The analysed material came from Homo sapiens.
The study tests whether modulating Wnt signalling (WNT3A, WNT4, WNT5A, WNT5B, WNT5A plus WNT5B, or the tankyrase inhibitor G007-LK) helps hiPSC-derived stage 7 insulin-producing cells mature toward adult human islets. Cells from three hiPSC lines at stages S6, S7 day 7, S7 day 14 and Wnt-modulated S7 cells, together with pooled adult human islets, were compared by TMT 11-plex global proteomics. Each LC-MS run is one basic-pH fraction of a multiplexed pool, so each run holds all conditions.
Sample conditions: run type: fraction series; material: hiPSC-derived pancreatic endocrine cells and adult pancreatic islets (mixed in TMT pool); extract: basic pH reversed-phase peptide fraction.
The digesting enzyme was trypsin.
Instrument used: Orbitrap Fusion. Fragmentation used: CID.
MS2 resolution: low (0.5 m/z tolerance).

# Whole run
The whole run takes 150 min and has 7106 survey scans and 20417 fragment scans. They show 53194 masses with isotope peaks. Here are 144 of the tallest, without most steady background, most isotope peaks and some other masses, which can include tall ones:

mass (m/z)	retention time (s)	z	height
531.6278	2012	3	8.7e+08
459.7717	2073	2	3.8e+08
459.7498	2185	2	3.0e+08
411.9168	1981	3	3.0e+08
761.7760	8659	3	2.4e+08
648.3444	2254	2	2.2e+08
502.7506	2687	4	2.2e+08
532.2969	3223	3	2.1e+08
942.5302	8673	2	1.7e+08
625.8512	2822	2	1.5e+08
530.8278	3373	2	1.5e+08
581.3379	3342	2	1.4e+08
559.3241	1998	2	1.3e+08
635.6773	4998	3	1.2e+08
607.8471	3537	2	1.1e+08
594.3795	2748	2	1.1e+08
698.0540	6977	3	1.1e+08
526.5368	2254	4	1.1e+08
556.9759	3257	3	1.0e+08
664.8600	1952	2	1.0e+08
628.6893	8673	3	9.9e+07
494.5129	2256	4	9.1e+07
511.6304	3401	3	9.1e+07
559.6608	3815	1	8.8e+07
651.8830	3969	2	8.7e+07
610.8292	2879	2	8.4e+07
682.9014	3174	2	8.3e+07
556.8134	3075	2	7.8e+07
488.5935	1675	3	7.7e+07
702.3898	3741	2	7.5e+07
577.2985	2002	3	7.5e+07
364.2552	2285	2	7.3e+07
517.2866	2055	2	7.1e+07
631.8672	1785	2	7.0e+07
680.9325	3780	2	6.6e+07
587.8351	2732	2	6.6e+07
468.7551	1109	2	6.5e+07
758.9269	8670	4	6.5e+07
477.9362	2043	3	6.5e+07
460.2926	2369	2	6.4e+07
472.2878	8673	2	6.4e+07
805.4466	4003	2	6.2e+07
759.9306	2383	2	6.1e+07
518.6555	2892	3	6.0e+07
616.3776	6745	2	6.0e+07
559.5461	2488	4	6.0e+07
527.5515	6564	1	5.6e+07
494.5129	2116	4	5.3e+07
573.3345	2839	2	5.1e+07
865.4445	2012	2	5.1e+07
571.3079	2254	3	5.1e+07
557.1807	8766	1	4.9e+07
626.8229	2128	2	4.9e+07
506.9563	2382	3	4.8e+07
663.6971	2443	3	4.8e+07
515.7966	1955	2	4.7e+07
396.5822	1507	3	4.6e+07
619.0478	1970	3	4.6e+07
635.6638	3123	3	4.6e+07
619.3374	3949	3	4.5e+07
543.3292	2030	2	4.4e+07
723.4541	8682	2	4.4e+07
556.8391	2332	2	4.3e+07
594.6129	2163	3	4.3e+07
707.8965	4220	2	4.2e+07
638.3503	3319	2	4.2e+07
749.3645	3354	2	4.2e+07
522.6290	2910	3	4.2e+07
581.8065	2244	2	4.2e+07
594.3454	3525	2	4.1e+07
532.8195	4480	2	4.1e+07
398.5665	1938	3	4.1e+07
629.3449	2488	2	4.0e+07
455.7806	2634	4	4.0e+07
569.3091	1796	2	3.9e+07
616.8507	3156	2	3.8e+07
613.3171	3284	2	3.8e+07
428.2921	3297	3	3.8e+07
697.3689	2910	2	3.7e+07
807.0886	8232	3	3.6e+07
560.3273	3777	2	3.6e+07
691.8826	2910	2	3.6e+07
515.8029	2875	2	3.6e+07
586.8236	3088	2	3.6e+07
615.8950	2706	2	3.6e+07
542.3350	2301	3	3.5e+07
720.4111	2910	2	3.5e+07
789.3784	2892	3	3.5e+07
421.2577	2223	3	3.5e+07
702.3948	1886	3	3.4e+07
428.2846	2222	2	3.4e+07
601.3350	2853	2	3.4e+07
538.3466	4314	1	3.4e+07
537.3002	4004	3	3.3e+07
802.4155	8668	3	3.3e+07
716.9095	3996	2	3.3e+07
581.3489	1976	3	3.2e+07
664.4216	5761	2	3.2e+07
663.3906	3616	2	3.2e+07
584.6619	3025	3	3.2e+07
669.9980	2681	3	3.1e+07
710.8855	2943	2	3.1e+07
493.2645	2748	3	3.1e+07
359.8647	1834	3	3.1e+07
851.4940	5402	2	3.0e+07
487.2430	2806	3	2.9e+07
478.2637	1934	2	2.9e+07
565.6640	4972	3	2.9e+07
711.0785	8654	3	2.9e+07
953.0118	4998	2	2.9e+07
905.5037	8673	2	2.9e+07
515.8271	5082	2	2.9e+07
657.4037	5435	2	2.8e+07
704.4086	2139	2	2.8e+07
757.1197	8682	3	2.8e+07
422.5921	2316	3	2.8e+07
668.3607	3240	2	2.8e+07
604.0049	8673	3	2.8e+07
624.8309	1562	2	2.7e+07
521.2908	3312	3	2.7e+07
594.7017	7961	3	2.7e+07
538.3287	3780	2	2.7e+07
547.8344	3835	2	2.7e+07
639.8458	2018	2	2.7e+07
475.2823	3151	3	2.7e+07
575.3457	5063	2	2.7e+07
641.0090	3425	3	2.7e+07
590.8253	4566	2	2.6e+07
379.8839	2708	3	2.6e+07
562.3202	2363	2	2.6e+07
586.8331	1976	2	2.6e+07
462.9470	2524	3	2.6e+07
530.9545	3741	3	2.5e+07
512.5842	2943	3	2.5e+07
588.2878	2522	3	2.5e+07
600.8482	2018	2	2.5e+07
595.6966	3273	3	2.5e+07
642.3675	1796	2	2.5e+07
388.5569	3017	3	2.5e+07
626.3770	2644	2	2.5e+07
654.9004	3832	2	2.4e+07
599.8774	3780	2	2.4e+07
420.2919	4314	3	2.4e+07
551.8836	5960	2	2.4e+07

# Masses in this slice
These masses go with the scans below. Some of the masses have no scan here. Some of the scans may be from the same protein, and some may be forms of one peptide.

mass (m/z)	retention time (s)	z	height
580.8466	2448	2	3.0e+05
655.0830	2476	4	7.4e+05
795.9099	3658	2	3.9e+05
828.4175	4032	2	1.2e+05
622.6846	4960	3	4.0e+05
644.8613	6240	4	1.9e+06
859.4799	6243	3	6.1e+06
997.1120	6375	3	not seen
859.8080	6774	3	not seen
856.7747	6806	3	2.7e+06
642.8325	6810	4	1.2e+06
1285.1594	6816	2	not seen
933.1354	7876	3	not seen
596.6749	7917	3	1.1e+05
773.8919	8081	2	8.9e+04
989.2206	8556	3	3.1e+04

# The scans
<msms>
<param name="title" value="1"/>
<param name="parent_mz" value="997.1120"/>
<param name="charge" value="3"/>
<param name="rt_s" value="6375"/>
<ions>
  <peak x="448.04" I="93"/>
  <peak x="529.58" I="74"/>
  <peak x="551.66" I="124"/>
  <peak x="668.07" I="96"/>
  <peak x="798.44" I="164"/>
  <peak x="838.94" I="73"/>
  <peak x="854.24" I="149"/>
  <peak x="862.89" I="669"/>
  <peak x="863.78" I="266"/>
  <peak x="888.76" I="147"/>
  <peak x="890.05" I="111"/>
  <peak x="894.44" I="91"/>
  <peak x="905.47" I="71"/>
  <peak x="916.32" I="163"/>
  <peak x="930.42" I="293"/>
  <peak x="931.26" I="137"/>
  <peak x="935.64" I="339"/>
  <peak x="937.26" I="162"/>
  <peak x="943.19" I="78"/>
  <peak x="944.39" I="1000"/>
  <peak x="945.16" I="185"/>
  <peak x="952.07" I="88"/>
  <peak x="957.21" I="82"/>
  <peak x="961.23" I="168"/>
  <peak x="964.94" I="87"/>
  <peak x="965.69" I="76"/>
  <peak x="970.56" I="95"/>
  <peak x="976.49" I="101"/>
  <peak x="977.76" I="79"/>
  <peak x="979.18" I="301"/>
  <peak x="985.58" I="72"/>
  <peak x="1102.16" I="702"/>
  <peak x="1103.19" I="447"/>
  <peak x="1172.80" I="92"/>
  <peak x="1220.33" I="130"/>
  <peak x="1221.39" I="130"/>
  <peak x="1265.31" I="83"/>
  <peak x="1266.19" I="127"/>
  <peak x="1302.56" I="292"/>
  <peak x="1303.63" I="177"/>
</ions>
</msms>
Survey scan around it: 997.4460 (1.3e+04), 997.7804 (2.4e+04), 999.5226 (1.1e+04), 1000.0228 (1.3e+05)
Possible sequences:
  [+229.1629]-IVHSLDYYNTC[+57.0215]EYPN[+0.9840]EDEMPNR, 0.75
  [+229.1629]-IVHSLDYYNTC[+57.0215]EYPNEDEMPN[+0.9840]R, 0.10
Protein: Serrate RNA effector molecule homolog (SRRT, Q9BXP5)
Interpreted peaks (best match): 448.04 b6 2+ | 529.58 b7 2+ | 551.66 y9 2+ | 668.07 b9 2+ | 798.44 b11 2+ | 862.89 b12 2+ | 890.05 y7 | 894.44 b6 | 935.64 b13-H2O 2+ or b13-NH3 2+ | 944.39 b13 2+ | 1102.16 y9 | 1103.19 y9 iso1 | 1172.80 b17 2+ | 1220.33 b8 | 1265.31 y10 | 1302.56 b19 2+

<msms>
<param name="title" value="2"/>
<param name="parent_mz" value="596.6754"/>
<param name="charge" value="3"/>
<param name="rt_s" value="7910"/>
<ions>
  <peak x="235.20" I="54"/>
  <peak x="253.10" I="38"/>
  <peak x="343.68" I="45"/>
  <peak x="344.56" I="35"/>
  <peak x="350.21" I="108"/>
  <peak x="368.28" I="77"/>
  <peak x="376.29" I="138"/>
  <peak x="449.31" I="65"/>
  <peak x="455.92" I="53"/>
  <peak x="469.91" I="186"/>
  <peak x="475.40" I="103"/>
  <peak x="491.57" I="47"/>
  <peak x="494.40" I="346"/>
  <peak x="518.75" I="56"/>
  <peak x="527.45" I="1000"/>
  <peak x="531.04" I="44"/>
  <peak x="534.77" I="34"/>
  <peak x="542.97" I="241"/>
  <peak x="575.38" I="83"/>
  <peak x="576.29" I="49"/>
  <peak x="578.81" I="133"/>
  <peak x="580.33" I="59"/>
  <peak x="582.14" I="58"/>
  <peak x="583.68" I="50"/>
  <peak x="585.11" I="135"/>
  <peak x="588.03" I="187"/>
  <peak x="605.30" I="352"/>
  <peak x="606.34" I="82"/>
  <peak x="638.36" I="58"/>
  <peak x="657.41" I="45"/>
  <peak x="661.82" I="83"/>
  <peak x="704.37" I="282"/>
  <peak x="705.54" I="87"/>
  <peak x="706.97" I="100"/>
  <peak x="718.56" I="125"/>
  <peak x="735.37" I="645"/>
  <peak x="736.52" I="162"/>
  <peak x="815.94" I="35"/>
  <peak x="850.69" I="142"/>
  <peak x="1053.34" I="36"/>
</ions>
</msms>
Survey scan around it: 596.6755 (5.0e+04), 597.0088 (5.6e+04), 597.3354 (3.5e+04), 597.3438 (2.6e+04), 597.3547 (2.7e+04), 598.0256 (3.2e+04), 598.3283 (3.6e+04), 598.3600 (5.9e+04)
Possible sequences:
  [+229.1629]-LFDVPHDPYVK[+229.1629], 0.99
Protein: Centromere protein K (CENPK, Q9BS16)
Interpreted peaks: 368.28 y4 2+ | 376.29 y1 | 469.91 b6 2+ | 475.40 y2 | 494.40 y6 2+ | 527.45 b7 2+ | 542.97 y7 2+ | 605.30 b3 | 606.34 b3 iso1 | 638.36 y3 | 657.41 b9 2+ | 704.37 b4 | 705.54 b4 iso1 | 706.97 b10 2+ | 718.56 y4-NH3 | 735.37 y4 | 736.52 y4 iso1 | 850.69 y5 | 1053.34 b7

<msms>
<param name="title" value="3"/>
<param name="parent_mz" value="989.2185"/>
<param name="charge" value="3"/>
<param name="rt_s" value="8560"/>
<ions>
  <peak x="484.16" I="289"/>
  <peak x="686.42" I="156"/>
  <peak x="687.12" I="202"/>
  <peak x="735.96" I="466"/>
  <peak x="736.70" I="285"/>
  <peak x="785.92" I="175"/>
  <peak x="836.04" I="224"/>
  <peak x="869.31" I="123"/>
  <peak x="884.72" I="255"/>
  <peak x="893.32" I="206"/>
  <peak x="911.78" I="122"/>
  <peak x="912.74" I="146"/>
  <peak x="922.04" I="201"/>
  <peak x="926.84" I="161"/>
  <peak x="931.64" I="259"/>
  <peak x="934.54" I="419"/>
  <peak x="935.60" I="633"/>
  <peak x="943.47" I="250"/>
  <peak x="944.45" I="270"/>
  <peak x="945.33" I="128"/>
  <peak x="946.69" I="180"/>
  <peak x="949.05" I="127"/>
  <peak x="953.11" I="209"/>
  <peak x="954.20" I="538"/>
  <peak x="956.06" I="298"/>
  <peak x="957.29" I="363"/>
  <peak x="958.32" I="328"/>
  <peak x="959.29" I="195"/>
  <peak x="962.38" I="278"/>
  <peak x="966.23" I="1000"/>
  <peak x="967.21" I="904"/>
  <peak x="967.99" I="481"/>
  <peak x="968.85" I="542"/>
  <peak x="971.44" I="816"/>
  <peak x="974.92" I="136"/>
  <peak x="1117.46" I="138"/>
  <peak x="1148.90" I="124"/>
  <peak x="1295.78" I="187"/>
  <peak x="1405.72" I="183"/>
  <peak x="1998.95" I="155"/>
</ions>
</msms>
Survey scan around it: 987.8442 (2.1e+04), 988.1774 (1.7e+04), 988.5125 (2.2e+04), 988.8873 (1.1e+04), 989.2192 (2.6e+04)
Possible sequences:
  [+229.1629]-RIEESAIDEVVVTNTIPHEVQK[+229.1629] isolated at M+1, 0.98
Protein: Phosphoribosyl pyrophosphate synthase-associated protein 2 (PRPSAP2, O60256)
Interpreted peaks: 484.16 y6 2+ | 686.42 b10 2+ | 735.96 b11 2+ | 785.92 b12 2+ | 836.04 b13 2+ | 869.31 y5 | 893.32 b14 2+ | 911.78 y14 2+ | 934.54 b15-H2O 2+ | 943.47 b15 2+ | 966.23 y6 | 968.85 y15 2+ | 1117.46 b18 2+ | 1998.95 b16

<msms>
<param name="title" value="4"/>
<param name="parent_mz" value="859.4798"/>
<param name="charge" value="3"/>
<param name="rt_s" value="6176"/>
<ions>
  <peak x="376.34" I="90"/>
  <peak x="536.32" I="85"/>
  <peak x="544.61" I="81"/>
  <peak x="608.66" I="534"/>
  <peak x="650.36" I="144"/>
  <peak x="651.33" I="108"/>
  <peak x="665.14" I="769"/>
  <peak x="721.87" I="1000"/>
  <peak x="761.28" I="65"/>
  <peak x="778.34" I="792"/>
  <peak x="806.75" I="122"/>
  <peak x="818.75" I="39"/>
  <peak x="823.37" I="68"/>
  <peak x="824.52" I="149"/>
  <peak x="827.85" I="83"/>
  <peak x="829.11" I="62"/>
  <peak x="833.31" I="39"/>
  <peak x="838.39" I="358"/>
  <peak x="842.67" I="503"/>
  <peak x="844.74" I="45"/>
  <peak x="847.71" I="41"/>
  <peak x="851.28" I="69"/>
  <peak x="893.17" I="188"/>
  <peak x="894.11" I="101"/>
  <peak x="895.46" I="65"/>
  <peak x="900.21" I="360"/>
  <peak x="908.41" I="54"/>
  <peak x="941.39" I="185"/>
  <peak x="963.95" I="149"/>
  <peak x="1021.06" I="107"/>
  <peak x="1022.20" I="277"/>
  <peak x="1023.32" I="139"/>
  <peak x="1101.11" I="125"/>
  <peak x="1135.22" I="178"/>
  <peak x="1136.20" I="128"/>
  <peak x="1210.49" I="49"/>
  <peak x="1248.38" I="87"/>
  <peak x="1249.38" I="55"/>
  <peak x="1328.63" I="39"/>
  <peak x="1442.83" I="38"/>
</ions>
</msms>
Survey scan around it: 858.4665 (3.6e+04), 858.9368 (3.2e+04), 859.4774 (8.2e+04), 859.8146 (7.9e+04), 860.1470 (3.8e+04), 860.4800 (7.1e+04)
Possible sequences:
  [+229.1629]-K[+229.1629]LEEEQIILEDQNC[+57.0215]K[+229.1629], 0.99
Protein: Myosin-9 (MYH9, P35579)
Interpreted peaks: 376.34 y1 | 536.32 y2 | 544.61 b5 2+ | 608.66 b6 2+ | 650.36 y3 | 665.14 b7 2+ | 721.87 b8 2+ | 761.28 y4-NH3 | 778.34 y4 | 833.31 b10-H2O 2+ | 842.67 b10 2+ | 893.17 y5 | 894.11 y5 iso1 | 900.21 b11 2+ | 941.39 b4-NH3 | 963.95 b12 2+ | 1021.06 b13 2+ | 1022.20 y6 | 1023.32 y6 iso1 | 1101.11 b14 2+ | 1135.22 y7 | 1136.20 y7 iso1 | 1248.38 y8 | 1249.38 y8 iso1 | 1328.63 b7

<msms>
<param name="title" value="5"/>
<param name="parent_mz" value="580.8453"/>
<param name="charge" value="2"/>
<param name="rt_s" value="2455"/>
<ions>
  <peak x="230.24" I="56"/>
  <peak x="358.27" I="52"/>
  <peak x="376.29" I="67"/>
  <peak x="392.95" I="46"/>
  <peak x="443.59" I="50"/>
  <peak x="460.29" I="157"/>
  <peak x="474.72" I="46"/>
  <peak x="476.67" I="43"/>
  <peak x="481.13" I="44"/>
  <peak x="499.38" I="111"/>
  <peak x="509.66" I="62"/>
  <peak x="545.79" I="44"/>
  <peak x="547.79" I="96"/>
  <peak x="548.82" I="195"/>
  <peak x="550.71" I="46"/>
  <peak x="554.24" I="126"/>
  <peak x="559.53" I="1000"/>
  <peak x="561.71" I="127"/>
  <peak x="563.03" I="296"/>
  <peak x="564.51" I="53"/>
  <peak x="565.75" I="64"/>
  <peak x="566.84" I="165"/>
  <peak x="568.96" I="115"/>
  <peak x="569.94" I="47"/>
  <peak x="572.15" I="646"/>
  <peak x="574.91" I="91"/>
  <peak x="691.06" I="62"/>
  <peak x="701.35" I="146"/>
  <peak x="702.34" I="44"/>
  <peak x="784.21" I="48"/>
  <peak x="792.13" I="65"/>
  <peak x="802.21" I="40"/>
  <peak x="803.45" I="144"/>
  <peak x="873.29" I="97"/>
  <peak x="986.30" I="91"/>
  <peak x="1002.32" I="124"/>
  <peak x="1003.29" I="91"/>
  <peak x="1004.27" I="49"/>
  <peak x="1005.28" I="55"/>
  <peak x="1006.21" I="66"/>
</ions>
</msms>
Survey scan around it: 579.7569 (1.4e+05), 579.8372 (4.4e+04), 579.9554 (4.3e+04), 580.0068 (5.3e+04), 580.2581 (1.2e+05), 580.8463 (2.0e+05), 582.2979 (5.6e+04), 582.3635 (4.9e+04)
Possible sequences:
  [+229.1629]-QTIETAIR, 0.99
Protein: Isoform 2 of Serine/threonine-protein phosphatase 2B catalytic subunit gamma isoform (PPP3CC, P48454-2)
Interpreted peaks: 358.27 b1 | 460.29 y4 | 554.24 b3-H2O | 701.35 b4 | 784.21 b5-H2O | 802.21 b5 | 803.45 y7 | 873.29 b6 | 986.30 b7

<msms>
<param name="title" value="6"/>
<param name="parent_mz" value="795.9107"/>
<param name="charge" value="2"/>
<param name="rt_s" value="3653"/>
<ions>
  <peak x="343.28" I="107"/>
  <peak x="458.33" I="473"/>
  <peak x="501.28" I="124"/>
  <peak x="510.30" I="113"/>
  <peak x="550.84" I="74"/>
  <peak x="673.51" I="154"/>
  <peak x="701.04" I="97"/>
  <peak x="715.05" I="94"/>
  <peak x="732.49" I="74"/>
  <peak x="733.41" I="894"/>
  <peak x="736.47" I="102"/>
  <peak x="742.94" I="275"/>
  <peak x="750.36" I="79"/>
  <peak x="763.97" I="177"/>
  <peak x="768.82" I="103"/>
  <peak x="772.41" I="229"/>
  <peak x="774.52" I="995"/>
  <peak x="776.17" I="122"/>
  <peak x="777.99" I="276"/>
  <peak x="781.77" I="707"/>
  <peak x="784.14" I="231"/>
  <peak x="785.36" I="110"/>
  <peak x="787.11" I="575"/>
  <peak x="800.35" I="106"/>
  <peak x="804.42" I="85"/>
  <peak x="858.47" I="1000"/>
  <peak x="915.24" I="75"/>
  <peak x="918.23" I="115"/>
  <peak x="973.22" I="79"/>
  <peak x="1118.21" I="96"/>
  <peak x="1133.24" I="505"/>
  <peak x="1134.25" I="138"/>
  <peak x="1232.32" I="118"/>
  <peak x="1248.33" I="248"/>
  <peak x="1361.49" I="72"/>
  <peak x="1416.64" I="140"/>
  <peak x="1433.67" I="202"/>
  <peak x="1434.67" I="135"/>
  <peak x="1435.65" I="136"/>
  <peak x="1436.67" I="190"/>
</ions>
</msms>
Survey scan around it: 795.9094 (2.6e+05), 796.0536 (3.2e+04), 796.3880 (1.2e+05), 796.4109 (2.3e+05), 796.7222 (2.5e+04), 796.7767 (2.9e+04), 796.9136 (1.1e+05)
Possible sequences:
  [+229.1629]-LDC[+57.0215]DANTVNLAR, 0.99
Protein: E3 ubiquitin-protein ligase RNF146 (RNF146, Q9NTX7)
Interpreted peaks: 343.28 b1 | 458.33 b2 | 673.51 y6 | 715.05 b4-H2O | 733.41 b4 | 776.17 a5 | 804.42 b5 | 858.47 y8 | 918.23 b6 | 973.22 y9 | 1118.21 b8 | 1133.24 y10 | 1134.25 y10 iso1 | 1232.32 b9 | 1248.33 y11 | 1416.64 b11

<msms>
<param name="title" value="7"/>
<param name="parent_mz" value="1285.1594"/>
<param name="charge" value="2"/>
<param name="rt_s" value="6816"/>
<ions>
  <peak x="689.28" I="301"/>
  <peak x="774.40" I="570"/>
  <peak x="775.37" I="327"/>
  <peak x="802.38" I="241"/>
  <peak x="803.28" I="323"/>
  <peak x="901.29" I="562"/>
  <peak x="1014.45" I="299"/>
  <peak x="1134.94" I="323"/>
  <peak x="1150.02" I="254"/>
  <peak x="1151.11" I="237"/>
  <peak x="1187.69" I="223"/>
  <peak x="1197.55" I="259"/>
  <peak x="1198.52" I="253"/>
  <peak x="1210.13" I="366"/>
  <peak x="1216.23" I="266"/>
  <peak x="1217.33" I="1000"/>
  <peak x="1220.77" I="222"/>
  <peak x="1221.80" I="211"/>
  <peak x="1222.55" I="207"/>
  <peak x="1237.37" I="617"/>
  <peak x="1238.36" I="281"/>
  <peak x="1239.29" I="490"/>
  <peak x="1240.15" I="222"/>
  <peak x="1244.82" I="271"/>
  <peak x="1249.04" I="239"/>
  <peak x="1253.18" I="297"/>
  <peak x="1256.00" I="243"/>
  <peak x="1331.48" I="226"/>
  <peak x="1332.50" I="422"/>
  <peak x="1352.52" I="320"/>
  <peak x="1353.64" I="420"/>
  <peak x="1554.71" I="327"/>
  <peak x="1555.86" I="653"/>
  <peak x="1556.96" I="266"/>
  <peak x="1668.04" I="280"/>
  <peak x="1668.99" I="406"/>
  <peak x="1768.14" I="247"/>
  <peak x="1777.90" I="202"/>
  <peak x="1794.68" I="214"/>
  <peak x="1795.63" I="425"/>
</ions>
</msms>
Possible sequences:
  [+229.1629]-EAVC[+57.0215]IVLSDDTC[+57.0215]SDEK[+229.1629]IR isolated at M+1, 0.90
Protein: Transitional endoplasmic reticulum ATPase (VCP, P55072)
Interpreted peaks: 689.28 b4 | 774.40 y4 | 775.37 y4 iso1 | 802.38 b5 | 901.29 b6 | 1014.45 b7 | 1197.55 b17 2+ | 1237.37 y8 | 1238.36 y8 iso1 | 1331.48 b10 | 1352.52 y9 | 1554.71 y11 | 1794.68 b14

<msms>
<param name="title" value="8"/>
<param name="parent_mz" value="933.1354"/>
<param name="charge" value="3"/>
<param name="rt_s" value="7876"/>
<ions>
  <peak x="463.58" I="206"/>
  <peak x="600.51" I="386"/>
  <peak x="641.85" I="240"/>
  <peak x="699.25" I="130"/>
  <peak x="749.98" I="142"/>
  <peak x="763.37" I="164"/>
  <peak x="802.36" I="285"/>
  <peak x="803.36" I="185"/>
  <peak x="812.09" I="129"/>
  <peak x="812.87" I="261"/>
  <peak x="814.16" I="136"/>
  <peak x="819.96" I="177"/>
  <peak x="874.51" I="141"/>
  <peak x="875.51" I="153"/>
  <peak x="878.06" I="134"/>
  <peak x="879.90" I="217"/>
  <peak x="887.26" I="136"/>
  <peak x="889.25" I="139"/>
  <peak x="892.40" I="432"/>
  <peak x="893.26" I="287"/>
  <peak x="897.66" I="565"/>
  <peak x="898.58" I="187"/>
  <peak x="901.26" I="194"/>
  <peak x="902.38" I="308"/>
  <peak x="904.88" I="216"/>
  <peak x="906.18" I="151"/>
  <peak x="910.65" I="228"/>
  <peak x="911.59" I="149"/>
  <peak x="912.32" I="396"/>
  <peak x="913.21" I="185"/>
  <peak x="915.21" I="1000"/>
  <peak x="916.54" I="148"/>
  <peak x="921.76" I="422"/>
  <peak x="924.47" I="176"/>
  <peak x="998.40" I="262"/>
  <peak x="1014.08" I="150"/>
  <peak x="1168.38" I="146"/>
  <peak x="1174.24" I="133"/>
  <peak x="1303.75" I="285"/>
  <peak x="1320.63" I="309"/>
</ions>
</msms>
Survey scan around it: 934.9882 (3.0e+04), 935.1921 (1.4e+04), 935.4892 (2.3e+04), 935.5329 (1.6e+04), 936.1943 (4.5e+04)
Possible sequences:
  [+229.1629]-LC[+57.0215]ALDGGQEFGSQWQQYHSK[+229.1629], 0.90
Protein: Isoform 2 of Calcium-dependent secretion activator 2 (CADPS2, Q86UW7-2)
Interpreted peaks: 600.51 y3 | 763.37 y4 | 802.36 b5 | 803.36 b5 iso1 | 812.87 y11 2+ | 874.51 y5-NH3 | 916.54 b7 | 998.40 y15 2+ | 1168.38 b18 2+ | 1320.63 b10

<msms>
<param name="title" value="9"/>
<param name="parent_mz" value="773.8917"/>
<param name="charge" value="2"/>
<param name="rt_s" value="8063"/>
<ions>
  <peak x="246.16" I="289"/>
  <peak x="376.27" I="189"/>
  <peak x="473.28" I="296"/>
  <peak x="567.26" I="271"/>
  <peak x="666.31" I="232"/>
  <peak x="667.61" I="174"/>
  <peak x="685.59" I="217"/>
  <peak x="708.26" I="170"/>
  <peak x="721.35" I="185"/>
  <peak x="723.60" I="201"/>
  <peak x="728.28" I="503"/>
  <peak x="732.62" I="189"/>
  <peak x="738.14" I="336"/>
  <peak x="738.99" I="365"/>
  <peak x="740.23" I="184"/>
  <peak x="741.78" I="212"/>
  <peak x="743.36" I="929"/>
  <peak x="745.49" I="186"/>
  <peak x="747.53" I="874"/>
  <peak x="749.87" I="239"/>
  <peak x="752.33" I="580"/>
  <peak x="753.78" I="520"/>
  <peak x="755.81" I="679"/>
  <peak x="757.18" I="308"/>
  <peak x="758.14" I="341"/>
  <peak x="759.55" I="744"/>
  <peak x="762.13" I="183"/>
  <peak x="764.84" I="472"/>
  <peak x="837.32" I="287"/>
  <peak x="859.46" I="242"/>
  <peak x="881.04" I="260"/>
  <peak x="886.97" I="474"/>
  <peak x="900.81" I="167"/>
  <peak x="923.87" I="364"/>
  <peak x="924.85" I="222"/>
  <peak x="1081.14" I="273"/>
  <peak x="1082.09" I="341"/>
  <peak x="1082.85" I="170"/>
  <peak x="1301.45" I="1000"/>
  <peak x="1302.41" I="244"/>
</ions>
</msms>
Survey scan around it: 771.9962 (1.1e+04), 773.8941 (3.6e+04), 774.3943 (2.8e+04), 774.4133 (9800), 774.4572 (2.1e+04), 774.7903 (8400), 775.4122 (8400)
Possible sequences:
  [+229.1629]-SYFMESLVDAR, 0.90
Protein: Liprin-alpha-3 (PPFIA3, O75145)
Interpreted peaks: 246.16 y2 | 758.14 b4 | 764.84 parent-H2O 2+ | 1301.45 b9 | 1302.41 b9 iso1

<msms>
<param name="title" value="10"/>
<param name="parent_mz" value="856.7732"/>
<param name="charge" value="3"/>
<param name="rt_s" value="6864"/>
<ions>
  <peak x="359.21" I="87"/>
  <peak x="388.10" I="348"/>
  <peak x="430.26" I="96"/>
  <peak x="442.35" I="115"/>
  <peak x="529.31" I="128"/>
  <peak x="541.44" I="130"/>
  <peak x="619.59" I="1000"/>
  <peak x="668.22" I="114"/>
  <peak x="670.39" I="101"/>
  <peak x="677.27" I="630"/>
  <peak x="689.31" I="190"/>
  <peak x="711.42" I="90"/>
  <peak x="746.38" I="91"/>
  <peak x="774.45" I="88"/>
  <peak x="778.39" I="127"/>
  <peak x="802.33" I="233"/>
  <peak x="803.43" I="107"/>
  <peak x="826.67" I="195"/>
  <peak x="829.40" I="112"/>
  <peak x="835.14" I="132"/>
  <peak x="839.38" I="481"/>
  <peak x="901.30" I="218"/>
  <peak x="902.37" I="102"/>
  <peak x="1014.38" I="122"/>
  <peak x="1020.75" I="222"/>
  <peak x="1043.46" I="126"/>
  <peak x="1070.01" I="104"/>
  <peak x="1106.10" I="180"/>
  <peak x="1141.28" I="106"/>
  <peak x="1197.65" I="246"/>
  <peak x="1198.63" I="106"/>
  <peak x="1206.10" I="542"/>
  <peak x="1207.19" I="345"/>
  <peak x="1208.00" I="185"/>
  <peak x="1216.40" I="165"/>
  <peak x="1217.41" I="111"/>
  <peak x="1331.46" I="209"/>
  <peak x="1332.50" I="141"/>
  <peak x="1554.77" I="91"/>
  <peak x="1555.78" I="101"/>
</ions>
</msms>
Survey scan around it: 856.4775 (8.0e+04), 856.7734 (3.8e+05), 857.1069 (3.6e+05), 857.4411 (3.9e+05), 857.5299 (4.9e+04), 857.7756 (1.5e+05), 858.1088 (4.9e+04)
Possible sequences:
  [+229.1629]-EAVC[+57.0215]IVLSDDTC[+57.0215]SDEK[+229.1629]IR, 0.99
Protein: Transitional endoplasmic reticulum ATPase (VCP, P55072)
Interpreted peaks: 359.21 b1 | 388.10 y4 2+ | 430.26 b2 | 529.31 b3 | 619.59 y8 2+ | 677.27 y9 2+ | 689.31 b4 | 774.45 y4 | 802.33 b5 | 803.43 b5 iso1 | 901.30 b6 | 902.37 b6 iso1 | 1014.38 b7 | 1020.75 y15 2+ | 1070.01 y16 2+ | 1141.28 b16 2+ | 1197.65 b17 2+ | 1216.40 b9 | 1217.41 b9 iso1 | 1331.46 b10 | 1332.50 b10 iso1 | 1554.77 y11 | 1555.78 y11 iso1

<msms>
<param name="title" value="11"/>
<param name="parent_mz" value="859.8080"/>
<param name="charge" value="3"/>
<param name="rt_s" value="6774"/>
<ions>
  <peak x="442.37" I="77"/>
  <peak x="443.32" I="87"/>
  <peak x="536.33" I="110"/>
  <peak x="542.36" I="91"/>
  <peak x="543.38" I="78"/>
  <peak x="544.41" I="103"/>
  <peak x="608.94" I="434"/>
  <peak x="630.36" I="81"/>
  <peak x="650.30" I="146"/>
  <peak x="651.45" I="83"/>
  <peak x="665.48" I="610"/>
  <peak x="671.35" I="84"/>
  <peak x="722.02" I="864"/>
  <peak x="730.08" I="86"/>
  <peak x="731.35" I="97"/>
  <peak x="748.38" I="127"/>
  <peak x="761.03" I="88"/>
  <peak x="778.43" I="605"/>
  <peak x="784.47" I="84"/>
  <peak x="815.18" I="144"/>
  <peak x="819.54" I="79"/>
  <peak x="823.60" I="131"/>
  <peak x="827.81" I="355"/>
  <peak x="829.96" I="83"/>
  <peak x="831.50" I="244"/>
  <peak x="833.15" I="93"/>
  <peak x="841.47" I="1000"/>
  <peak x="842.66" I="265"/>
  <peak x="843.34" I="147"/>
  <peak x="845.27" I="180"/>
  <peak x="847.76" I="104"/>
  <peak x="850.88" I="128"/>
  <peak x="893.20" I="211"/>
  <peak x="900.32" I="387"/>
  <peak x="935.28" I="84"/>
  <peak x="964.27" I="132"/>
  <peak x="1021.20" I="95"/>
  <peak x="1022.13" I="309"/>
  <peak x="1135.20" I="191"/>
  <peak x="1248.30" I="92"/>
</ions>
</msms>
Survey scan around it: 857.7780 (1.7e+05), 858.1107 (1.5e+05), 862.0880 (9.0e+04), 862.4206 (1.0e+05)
Against scan 4, the neutral mass is about 0.98 Da heavier. The peaks in common include scan 4's b6 2+, b7 2+, b8 2+, b11 2+, b12 2+, y2, y3 and y5.
Possible sequences:
  [+229.1629]-K[+229.1629]LEEEQ[+0.9840]IILEDQNC[+57.0215]K[+229.1629], 0.95
Protein: Myosin-9 (MYH9, P35579)
Interpreted peaks: 536.33 y2 | 544.41 b5 2+ | 608.94 b6 2+ | 650.30 y3 | 665.48 b7 2+ | 722.02 b8 2+ | 778.43 y4 or b9 2+ | 843.34 b10 2+ | 893.20 y5 | 900.32 b11 2+ | 964.27 b12 2+

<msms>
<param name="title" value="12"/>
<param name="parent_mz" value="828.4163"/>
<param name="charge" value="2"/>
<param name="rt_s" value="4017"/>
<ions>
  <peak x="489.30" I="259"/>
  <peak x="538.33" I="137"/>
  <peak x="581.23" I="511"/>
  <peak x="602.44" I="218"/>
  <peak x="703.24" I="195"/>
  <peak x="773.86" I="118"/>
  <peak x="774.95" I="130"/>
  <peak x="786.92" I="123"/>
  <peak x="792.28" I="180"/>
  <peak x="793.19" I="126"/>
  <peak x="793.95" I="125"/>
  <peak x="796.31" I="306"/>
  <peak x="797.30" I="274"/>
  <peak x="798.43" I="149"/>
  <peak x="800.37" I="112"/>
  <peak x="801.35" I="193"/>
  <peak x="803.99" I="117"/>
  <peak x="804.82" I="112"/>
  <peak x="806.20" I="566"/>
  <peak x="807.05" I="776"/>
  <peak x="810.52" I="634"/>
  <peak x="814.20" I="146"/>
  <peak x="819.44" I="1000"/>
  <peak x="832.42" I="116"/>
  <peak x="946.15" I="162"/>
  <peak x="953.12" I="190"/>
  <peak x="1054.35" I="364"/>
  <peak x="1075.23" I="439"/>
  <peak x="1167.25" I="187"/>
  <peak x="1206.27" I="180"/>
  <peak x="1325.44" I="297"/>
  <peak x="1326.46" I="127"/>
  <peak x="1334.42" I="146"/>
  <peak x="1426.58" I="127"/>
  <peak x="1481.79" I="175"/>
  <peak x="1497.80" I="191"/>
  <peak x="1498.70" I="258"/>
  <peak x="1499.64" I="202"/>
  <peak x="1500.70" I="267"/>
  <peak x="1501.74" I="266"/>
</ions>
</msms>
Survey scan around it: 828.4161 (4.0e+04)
Possible sequences:
  [+229.1629]-TGTLTENEMQFR, 0.99
Protein: Phospholipid-transporting ATPase IF (ATP11B, Q9Y2G3)
Interpreted peaks: 489.30 b3 | 581.23 y4 | 602.44 b4 | 703.24 b5 | 814.20 b6-H2O | 819.44 parent-H2O 2+ | 832.42 b6 | 946.15 b7 | 953.12 y7 | 1054.35 y8 | 1075.23 b8 | 1167.25 y9 | 1206.27 b9 | 1325.44 y11 | 1326.46 y11 iso1 | 1334.42 b10 | 1481.79 b11

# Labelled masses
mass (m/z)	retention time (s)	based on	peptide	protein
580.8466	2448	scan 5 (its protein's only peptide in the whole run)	[+229.1629]-QTIETAIR	PPP3CC (rests on one peptide)
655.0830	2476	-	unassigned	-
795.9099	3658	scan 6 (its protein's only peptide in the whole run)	[+229.1629]-LDC[+57.0215]DANTVNLAR	RNF146 (rests on one peptide)
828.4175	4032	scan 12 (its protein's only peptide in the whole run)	[+229.1629]-TGTLTENEMQFR	ATP11B (rests on one peptide)
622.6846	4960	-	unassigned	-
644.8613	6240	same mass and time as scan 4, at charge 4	[+229.1629]-K[+229.1629]LEEEQIILEDQNC[+57.0215]K[+229.1629]	MYH9
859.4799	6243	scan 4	[+229.1629]-K[+229.1629]LEEEQIILEDQNC[+57.0215]K[+229.1629]	MYH9
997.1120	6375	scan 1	[+229.1629]-IVHSLDYYNTC[+57.0215]EYPN[+0.9840]EDEMPNR (site uncertain)	SRRT
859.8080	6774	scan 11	[+229.1629]-K[+229.1629]LEEEQ[+0.9840]IILEDQNC[+57.0215]K[+229.1629]	MYH9
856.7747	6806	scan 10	[+229.1629]-EAVC[+57.0215]IVLSDDTC[+57.0215]SDEK[+229.1629]IR	VCP
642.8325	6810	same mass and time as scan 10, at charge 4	[+229.1629]-EAVC[+57.0215]IVLSDDTC[+57.0215]SDEK[+229.1629]IR	VCP
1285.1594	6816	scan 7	[+229.1629]-EAVC[+57.0215]IVLSDDTC[+57.0215]SDEK[+229.1629]IR isolated at M+1	VCP
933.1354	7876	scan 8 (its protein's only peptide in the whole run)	[+229.1629]-LC[+57.0215]ALDGGQEFGSQWQQYHSK[+229.1629]	CADPS2 (rests on one peptide)
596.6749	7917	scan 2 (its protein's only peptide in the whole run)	[+229.1629]-LFDVPHDPYVK[+229.1629]	CENPK (rests on one peptide)
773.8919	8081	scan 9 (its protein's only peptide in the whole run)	[+229.1629]-SYFMESLVDAR	PPFIA3 (rests on one peptide)
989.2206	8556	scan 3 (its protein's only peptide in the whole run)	[+229.1629]-RIEESAIDEVVVTNTIPHEVQK[+229.1629] isolated at M+1	PRPSAP2 (rests on one peptide)